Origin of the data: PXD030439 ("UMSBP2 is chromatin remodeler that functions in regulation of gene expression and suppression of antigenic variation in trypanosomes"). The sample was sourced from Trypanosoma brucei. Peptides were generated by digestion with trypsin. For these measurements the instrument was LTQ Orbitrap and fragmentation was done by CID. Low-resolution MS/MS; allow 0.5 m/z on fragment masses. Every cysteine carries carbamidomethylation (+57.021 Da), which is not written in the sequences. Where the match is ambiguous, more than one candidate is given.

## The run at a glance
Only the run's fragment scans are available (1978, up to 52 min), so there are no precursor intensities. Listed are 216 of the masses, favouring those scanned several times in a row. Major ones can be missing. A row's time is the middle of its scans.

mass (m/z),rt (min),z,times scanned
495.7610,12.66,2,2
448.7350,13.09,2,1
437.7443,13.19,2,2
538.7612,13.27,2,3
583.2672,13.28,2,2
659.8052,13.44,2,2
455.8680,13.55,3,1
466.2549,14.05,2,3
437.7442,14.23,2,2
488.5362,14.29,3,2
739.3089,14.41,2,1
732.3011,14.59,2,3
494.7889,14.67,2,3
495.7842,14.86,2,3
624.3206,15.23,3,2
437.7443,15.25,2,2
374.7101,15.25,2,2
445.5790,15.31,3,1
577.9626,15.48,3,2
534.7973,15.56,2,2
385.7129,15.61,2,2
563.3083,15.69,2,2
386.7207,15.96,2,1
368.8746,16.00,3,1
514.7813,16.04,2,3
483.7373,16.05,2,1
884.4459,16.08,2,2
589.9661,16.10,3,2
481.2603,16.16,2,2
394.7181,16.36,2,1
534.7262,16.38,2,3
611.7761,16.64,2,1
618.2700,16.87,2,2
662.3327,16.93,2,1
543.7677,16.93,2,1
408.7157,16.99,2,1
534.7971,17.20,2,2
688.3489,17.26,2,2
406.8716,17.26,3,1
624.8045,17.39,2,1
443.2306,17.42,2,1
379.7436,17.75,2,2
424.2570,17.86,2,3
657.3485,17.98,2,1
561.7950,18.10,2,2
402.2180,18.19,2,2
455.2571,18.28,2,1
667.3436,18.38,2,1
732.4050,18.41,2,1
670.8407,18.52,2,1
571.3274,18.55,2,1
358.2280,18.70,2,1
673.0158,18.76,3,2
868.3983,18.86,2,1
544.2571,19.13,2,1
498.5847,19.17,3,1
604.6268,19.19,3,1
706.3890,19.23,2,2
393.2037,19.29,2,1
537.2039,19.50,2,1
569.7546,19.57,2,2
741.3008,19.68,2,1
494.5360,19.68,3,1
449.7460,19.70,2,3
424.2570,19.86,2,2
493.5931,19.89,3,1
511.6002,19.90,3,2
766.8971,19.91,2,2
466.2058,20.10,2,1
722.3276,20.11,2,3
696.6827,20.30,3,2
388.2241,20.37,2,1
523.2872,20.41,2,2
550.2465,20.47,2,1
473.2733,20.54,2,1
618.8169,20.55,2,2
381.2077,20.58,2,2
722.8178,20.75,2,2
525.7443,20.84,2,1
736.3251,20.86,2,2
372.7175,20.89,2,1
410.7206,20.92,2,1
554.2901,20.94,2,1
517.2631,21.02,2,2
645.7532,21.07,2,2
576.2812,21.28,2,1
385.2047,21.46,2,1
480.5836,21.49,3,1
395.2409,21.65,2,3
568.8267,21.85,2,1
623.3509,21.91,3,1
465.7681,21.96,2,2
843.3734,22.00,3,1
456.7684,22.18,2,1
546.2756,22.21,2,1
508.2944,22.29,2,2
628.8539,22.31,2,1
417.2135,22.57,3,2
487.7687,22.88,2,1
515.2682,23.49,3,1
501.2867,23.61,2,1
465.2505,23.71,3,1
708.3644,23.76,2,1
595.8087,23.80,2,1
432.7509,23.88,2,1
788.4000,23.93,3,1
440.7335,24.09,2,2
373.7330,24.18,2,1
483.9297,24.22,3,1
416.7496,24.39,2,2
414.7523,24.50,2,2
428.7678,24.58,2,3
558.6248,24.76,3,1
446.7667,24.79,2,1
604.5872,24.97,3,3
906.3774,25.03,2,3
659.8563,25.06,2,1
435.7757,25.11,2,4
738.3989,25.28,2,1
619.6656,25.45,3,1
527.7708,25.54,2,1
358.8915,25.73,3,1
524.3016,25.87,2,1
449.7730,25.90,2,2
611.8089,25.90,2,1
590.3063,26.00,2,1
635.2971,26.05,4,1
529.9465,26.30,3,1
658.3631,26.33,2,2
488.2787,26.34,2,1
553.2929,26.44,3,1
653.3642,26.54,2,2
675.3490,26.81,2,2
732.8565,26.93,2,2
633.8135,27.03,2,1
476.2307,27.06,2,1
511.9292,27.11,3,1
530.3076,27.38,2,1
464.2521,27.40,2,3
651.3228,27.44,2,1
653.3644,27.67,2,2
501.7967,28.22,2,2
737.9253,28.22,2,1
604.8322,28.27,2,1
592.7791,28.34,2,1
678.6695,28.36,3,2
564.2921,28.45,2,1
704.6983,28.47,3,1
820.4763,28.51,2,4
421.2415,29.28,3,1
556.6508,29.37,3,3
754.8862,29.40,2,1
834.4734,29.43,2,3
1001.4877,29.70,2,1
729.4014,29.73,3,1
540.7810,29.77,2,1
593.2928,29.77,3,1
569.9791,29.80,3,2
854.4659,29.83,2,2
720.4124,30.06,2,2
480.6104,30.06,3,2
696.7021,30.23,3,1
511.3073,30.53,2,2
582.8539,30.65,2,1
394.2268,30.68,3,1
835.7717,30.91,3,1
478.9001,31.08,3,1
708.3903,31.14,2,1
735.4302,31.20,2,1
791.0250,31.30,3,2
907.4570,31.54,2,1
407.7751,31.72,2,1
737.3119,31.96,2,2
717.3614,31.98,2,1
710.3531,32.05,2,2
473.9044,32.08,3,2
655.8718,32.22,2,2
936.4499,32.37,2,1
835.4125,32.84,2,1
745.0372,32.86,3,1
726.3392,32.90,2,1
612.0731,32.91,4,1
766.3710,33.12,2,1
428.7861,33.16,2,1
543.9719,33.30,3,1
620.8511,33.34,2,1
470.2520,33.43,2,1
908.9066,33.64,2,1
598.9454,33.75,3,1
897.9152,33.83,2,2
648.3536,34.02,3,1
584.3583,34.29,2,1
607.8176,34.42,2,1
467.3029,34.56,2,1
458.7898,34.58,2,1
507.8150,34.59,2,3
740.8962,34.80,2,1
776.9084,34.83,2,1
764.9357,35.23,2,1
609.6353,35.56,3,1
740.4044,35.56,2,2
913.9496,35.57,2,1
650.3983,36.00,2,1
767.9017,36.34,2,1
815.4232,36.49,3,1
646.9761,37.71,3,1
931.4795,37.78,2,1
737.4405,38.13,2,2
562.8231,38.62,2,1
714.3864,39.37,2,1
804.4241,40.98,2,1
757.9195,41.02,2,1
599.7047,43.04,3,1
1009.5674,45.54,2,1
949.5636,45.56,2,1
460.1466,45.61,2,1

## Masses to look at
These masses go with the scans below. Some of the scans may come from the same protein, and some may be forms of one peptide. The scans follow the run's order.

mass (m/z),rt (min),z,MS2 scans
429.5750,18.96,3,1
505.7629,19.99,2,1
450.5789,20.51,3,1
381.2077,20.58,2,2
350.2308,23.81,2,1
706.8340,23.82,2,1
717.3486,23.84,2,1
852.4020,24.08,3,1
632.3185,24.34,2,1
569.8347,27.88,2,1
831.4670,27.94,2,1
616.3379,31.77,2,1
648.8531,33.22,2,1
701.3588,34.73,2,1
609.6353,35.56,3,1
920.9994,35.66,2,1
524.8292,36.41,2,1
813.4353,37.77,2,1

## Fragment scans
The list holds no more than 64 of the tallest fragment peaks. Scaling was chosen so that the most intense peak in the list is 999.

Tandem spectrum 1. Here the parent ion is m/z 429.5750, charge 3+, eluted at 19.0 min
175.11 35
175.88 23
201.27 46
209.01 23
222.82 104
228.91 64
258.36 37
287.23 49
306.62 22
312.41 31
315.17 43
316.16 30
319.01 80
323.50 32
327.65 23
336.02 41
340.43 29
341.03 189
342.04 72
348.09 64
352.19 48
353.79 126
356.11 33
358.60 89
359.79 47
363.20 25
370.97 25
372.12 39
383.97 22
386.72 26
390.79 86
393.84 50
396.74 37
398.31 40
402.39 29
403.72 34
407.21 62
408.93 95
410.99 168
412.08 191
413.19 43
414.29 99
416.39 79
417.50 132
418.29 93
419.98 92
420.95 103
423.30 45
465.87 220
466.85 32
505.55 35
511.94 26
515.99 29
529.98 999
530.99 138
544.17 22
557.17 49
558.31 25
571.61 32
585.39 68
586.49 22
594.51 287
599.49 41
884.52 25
Assigned peaks:
mz,ion
175.11,y1 +R
222.82,y3^2+ +LR
416.39,y6^2+ +EEE
465.87,y7^2+ +V
529.98,y8^2+ +K
353.79,y8^3+
594.51,y9^2+ +E
Candidate sequences: {"VEKVEEELRR": "99%"}

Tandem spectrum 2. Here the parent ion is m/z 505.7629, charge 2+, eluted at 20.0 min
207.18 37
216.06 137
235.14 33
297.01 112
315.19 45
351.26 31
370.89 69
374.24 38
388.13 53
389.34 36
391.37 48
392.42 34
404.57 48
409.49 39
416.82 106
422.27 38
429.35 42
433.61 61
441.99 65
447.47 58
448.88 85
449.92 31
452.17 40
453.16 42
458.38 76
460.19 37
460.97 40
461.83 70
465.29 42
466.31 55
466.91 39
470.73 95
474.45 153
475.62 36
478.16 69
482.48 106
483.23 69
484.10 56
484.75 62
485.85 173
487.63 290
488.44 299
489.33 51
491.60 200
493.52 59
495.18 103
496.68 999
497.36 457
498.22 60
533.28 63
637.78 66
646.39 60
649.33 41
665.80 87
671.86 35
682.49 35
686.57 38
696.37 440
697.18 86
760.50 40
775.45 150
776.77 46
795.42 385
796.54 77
Assigned peaks:
mz,ion
533.28,y5
696.37,y6 +Y
795.42,y7 +V
448.88,y8^2+ +T
216.06,b2 +NT
478.16,b4 +VY
297.01,b3-18
460.19,b4-18
496.68,prec-18^2+
697.18,y6 iso1
796.54,y7 iso1
Candidate sequences: {"NTVYEAVSK": "75%"}

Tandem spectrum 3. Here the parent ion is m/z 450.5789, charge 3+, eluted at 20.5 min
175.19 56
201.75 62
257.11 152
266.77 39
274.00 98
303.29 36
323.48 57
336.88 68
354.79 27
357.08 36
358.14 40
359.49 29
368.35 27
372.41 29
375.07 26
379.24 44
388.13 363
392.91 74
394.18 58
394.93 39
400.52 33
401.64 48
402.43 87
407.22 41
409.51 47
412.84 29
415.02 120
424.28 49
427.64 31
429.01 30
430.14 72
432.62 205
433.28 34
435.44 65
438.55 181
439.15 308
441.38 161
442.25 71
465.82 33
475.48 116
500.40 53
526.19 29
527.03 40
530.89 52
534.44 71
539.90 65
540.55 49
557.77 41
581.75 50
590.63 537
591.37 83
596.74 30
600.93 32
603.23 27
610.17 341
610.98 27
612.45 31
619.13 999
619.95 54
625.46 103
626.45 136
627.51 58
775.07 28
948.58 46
Assigned peaks:
mz,ion
175.19,y1 +R
303.29,y2 +K
402.43,y3 +V
475.48,y7^2+
539.90,y8^2+ +E
590.63,y9^2+ +T
619.13,y10^2+ +G
948.58,b8
388.13,y9-18^3+ or y6-18^2+
Candidate sequences: {"LGTERFDEVKR": "99%"}

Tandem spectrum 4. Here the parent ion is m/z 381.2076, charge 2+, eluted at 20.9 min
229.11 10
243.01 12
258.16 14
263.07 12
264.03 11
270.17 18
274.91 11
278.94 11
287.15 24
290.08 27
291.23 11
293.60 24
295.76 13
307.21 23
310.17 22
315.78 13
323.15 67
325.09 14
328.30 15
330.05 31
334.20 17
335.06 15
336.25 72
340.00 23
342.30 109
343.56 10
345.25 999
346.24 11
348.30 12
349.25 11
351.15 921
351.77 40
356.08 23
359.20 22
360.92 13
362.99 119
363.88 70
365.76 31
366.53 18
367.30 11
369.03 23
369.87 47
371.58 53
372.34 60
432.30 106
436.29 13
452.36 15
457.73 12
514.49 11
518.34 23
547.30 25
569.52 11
Assigned peaks: no assignments
Candidate sequences: unassigned

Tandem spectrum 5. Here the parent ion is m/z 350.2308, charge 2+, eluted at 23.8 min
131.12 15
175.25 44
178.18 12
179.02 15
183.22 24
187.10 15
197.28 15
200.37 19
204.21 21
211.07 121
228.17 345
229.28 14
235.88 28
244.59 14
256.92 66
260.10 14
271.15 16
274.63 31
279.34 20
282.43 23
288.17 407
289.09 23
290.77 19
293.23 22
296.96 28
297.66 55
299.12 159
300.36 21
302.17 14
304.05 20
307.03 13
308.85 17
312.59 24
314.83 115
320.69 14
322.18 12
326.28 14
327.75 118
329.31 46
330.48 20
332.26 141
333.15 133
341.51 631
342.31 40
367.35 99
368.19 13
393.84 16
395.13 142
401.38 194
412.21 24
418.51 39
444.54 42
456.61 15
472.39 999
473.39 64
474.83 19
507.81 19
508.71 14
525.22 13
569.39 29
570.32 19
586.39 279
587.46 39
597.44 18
Assigned peaks:
mz,ion
175.25,y1 +R
288.17,y2 +L
401.38,y3 +L
472.39,y4 +A
228.17,b3 +GAV
299.12,b4 +A
412.21,b5 +L
341.51,prec-18^2+
473.39,y4 iso1
Candidate sequences: {"GAVALLR": "95%"}

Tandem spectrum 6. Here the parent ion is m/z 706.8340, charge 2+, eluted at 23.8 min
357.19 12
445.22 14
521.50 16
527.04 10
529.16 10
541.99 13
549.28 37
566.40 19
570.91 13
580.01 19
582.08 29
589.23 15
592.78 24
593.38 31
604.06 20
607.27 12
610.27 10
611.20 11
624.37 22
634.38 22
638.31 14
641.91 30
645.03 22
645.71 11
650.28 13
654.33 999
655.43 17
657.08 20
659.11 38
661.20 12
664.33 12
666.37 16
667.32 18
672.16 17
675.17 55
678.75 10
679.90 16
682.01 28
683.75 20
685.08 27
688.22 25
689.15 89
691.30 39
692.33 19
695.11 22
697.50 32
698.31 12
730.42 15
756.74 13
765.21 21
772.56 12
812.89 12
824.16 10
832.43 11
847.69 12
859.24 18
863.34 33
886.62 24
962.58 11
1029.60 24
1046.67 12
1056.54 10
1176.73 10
Assigned peaks: no assignments
Candidate sequences: unidentified

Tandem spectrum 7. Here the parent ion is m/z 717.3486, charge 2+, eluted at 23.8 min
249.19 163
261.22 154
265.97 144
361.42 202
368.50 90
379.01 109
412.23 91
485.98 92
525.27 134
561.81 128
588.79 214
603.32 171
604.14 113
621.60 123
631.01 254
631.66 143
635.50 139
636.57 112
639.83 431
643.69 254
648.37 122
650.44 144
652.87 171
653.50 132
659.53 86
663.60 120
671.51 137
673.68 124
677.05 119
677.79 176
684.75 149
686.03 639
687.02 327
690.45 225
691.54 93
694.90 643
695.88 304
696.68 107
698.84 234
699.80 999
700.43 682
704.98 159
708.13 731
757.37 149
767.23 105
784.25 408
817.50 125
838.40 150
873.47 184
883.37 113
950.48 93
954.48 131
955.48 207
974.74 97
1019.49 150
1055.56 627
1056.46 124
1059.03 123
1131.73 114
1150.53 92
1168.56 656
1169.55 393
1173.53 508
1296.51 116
Assigned peaks:
mz,ion
261.22,y3 +GGK
784.25,y7
883.37,y8 +V
954.48,y9 +A
1055.56,y10 +T
1168.56,y11 +L
1296.51,y12 +Q
265.97,b2 +HQ
379.01,b3 +L
650.44,b6 +TAV
1173.53,b10
1150.53,y11-18
249.19,b2-17
708.13,prec-18^2+
1056.46,y10 iso1
1169.55,y11 iso1
Candidate sequences: {"HQLTAVCTFDGGK": "99%"}

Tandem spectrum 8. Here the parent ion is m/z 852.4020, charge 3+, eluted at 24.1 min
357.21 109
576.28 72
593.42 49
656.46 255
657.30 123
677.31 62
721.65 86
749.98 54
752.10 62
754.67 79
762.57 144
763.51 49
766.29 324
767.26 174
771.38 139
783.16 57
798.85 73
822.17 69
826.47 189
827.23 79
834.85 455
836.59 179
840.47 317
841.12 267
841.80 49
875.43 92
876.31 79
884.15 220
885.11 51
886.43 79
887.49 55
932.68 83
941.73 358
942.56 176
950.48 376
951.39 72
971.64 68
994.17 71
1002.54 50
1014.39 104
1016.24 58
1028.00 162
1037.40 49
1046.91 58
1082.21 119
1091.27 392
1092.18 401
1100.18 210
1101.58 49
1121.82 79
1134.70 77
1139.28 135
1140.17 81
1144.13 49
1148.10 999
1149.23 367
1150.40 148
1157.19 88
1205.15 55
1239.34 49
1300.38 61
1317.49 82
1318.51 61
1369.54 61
Assigned peaks: no assignments
Candidate sequences: unassigned

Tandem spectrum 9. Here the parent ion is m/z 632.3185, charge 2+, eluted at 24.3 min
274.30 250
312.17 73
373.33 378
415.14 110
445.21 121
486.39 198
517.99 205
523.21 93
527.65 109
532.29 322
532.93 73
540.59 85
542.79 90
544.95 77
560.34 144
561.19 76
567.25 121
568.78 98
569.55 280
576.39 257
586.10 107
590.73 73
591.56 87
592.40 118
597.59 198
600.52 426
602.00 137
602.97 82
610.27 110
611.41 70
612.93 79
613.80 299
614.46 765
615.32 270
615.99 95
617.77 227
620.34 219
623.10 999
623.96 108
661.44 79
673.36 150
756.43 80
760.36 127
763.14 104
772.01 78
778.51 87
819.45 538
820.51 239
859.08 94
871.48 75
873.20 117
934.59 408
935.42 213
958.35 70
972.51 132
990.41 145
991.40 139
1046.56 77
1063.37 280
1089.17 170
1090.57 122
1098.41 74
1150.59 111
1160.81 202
Assigned peaks:
mz,ion
274.30,y2 +VR
373.33,y3 +V
486.39,y4 +I
819.45,y7 +GEM[Oxidation]
934.59,y8 +D
1063.37,y9 +E
532.29,y9^2+
1150.59,y10 +S
445.21,b4
778.51,b7 +GEM[Oxidation]
990.41,b9 +IV
1046.56,y9-17
312.17,b3-18
760.36,b7-18
972.51,b9-18
623.10,prec-18^2+
820.51,y7 iso1
935.42,y8 iso1
Candidate sequences: {"LSEDGEM[Oxidation]IVVR": "99%"}

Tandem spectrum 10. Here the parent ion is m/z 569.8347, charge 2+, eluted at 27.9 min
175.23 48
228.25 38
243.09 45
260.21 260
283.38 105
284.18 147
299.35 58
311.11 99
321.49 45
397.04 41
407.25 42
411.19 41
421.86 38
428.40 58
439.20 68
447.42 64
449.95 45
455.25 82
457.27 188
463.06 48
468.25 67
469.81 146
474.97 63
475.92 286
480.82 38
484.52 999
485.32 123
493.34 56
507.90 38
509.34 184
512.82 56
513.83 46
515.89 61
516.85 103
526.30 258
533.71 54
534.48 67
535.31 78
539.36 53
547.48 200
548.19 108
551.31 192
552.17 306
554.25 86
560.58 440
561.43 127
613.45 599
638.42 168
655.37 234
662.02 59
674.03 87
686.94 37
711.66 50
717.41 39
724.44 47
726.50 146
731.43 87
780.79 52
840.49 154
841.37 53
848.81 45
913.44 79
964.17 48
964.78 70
Assigned peaks:
mz,ion
175.23,y1 +R
613.45,y5
726.50,y6 +L
840.49,y7 +N
534.48,y9^2+ +VQ
299.35,b3 +AVQ
526.30,b5 +NL
655.37,b6 +E
475.92,y8-18^2+
509.34,b5-17
638.42,b6-17
724.44,a7
484.52,y4 or y8^2+
560.58,prec-18^2+
841.37,y7 iso1
Candidate sequences: {"AVQNLEPLVR": "95%"}

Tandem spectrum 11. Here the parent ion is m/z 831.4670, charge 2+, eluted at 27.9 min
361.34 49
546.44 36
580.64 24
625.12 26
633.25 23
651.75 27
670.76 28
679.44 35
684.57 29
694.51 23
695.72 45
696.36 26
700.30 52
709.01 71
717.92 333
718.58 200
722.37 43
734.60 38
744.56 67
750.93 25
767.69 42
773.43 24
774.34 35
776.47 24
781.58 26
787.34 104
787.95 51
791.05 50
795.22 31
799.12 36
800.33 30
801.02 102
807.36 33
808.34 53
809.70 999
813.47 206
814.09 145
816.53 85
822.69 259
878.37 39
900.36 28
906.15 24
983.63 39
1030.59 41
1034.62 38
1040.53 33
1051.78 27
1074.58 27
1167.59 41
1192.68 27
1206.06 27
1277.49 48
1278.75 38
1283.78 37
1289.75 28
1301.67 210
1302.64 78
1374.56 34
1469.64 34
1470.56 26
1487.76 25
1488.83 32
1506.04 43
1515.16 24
Assigned peaks: no assignments
Candidate sequences: no reliable match

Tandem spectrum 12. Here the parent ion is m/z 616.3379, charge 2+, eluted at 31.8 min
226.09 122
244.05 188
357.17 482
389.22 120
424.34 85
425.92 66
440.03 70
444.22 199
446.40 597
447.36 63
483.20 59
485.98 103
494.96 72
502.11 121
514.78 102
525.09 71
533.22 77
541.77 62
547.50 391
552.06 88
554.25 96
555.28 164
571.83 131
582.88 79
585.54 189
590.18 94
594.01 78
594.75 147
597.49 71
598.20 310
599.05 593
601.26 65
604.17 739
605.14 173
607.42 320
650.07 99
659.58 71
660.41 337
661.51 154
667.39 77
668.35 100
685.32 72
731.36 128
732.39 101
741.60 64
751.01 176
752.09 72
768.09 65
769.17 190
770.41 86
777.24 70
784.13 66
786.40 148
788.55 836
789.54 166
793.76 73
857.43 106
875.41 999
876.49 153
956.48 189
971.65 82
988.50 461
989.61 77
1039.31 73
Assigned peaks:
mz,ion
389.22,y3 +LTR
446.40,y4 +G
547.50,y5 +T
660.41,y6 +L
731.36,y7 +A
788.55,y8 +G
875.41,y9 +S
988.50,y10 +L
494.96,y10^2+
244.05,b2 +NE
357.17,b3 +L
444.22,b4 +S
685.32,b7 +GAL
786.40,b8 +T
956.48,b10 +GL
857.43,y9-18
971.65,y10-17
226.09,b2-18
483.20,b5-18
554.25,b6-18
555.28,b6-17
667.39,b7-18
668.35,b7-17
607.42,prec-18^2+
447.36,y4 iso1
661.51,y6 iso1
789.54,y8 iso1
876.49,y9 iso1
989.61,y10 iso1
Candidate sequences: {"NELSGALTGLTR": "99%"}

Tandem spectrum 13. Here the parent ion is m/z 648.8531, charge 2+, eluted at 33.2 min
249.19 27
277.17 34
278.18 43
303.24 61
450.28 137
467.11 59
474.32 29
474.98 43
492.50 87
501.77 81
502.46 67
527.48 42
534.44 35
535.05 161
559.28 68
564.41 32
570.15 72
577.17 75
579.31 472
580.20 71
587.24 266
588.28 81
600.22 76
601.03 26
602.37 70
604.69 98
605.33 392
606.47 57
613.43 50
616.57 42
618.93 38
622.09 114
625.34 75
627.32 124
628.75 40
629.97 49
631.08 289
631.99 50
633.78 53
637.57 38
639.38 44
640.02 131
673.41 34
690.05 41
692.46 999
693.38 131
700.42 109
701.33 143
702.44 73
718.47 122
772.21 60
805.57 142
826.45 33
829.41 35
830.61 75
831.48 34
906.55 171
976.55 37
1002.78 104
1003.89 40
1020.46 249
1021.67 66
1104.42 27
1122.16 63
Assigned peaks:
mz,ion
303.24,y2 +QR
450.28,y3 +F
579.31,y4 +E
692.46,y5 +I
805.57,y6 +L
906.55,y7 +T
1020.46,y8 +N
277.17,b2 +IY
605.33,b5 +NTL
718.47,b6 +I
474.32,b4-18
700.42,b6-18
829.41,b7-18
976.55,b8-18
249.19,a2
640.02,prec-18^2+
580.20,y4 iso1
606.47,b5 iso1
693.38,y5 iso1
Candidate sequences: {"IYNTLIEFQR": "99%"}

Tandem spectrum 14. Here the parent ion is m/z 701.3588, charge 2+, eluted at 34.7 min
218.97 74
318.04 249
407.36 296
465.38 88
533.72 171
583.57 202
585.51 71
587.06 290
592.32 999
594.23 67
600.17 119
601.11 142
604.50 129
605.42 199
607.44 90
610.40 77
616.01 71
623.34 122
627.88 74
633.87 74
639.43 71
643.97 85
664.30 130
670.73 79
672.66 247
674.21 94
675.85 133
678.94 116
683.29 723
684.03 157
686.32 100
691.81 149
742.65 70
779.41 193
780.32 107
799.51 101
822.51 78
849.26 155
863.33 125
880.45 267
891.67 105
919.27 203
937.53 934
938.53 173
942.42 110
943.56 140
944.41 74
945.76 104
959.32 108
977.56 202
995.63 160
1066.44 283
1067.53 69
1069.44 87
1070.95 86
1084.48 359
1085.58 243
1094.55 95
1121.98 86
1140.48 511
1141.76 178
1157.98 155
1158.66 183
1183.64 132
Assigned peaks:
mz,ion
407.36,y3 +YPK
607.44,y5 +SI
779.41,y7 +GD
880.45,y8 +T
937.53,y9 +G
1084.48,y10 +F
1183.64,y11 +V
592.32,y11^2+
627.88,y12^2+ +A
218.97,b2 +FA
318.04,b3 +V
465.38,b4 +F
623.34,b6 +GT
995.63,b10
1158.66,b11 +Y
605.42,b6-18
977.56,b10-18
1140.48,b11-18
780.32,y7 iso1
938.53,y9 iso1
1085.58,y10 iso1
Candidate sequences: {"FAVFGTGDSIYPK": "99%"}

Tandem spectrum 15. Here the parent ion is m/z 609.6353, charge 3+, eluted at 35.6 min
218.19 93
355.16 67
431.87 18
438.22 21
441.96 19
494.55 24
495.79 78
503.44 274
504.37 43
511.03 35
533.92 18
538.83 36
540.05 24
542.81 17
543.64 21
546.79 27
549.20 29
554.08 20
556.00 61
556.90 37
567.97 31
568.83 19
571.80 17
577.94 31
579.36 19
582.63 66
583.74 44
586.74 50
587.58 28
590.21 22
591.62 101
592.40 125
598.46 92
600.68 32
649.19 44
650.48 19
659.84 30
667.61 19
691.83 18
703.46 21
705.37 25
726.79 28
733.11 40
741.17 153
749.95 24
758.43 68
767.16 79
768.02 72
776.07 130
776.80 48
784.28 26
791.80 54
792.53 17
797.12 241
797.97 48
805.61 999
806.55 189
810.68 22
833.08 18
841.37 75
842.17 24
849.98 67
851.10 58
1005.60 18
Assigned peaks: no assignments
Candidate sequences: not identified

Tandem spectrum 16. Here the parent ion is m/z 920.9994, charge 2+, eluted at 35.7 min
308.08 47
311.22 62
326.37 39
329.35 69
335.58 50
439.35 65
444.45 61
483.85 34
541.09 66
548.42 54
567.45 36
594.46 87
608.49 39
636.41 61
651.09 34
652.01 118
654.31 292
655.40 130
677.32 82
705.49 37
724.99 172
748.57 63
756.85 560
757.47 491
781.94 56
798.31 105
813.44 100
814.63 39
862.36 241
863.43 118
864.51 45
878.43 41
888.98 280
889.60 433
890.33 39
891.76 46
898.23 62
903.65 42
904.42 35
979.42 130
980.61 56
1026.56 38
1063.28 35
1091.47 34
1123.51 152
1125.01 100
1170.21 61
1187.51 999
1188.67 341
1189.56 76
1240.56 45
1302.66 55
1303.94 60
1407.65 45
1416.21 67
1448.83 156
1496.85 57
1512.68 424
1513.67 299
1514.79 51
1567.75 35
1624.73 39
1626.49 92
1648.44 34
Assigned peaks:
mz,ion
677.32,y5
862.36,y7 +NA
1187.51,y10 +PLD
594.46,y10^2+
1302.66,y11 +D
652.01,y11^2+
1512.68,y13 +PL
756.85,y13^2+
813.44,y14^2+ +I
654.31,b6
979.42,b9 +PLD
311.22,b3-18
636.41,b6-18
655.40,b6 iso1
863.43,y7 iso1
980.61,b9 iso1
1188.67,y10 iso1
1513.67,y13 iso1
Candidate sequences: {"SKIPLDPLDNAELM[Oxidation]LR": "99%"}

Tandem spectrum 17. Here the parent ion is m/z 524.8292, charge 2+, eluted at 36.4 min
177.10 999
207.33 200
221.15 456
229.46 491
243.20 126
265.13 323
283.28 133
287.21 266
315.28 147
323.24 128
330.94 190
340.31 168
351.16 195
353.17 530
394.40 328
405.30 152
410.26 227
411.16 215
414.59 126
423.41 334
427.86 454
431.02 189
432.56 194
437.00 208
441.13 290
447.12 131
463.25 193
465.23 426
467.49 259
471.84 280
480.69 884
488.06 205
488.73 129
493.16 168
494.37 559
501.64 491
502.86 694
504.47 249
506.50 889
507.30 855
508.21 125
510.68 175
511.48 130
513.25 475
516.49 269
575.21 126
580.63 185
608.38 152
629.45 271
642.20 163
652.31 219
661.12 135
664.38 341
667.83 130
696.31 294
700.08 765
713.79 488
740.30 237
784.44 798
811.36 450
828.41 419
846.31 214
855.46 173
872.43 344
Assigned peaks: no assignments
Candidate sequences: no peptide assigned

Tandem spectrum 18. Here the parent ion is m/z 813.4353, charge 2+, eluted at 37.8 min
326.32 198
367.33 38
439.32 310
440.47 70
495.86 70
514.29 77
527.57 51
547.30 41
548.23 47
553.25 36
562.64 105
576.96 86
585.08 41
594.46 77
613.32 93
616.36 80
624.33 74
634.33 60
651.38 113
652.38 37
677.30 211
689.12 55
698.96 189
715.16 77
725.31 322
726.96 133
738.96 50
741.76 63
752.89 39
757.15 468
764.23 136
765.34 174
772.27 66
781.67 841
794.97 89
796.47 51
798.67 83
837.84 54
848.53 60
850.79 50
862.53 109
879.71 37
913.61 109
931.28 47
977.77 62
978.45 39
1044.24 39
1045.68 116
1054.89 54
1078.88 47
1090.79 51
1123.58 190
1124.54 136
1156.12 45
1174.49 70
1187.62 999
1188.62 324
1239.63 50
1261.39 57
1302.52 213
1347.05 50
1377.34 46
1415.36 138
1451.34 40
Relative to scan 16, the neutral mass is about 215.13 Da lighter. Shared peaks include scan 16's y5, y7, y10, y10^2+, y11 and y13^2+. Shifted by that mass: scan 16's b6 to 439.32 (b4 here), b9 to 764.23 (b7 here).
Assigned peaks:
mz,ion
548.23,y4
677.30,y5 +E
862.53,y7 +NA
1187.62,y10 +PLD
594.46,y10^2+
1302.52,y11 +D
1415.36,y12 +L
757.15,y13^2+ +P
439.32,b4
764.23,b7 +PLD
1174.49,b11-17
440.47,b4 iso1
1188.62,y10 iso1
Candidate sequences: {"IPLDPLDNAELM[Oxidation]LR": "99%"}

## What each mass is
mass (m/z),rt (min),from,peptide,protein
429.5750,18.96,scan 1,VEKVEEELRR,a variant or close relative of PFRC
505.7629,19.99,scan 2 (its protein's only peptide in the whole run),NTVYEAVSK (uncertain),"Uncharacterized protein (Q383N6), if the peptide is right (rests on one peptide)"
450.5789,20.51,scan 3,LGTERFDEVKR,PFRC
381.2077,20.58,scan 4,not assigned,-
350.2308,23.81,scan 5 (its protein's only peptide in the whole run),GAVALLR,Tb04.29M18.230 (rests on one peptide)
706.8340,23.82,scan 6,not assigned,-
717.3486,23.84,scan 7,HQLTAVCTFDGGK,Uncharacterized protein (Q388J6)
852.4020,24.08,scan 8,not assigned,-
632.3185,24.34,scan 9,LSEDGEM[Oxidation]IVVR,Uncharacterized protein (Q388J6)
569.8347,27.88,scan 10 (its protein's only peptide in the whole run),AVQNLEPLVR,Tb07.13M20.330 (rests on one peptide)
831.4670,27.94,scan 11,not assigned,-
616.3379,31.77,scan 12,NELSGALTGLTR,Tb05.28F8.150
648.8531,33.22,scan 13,IYNTLIEFQR,Tb05.28F8.150
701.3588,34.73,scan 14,FAVFGTGDSIYPK,Tb04.29M18.580
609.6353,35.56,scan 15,not assigned,-
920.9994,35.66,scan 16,SKIPLDPLDNAELM[Oxidation]LR,Uncharacterized protein (Q388J6)
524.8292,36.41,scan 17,not assigned,-
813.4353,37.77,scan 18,IPLDPLDNAELM[Oxidation]LR,Uncharacterized protein (Q388J6)

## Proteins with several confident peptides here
- Scans 1 and 3: 2 peptides of 73 kDa paraflagellar rod protein (PFRC, Q26789) or of its close relatives.
- Scans 7, 9, 16 and 18: 4 peptides of Uncharacterized protein (Tb10.61.2850, Q388J6). These scans cover residues 65-77, 193-208 and 423-433 of its 449 residues.
- Scans 12 and 13: 2 peptides of threonine--tRNA ligase (Tb05.28F8.150, Q57W54). These scans cover residues 321-330 and 412-423 of its 799 residues.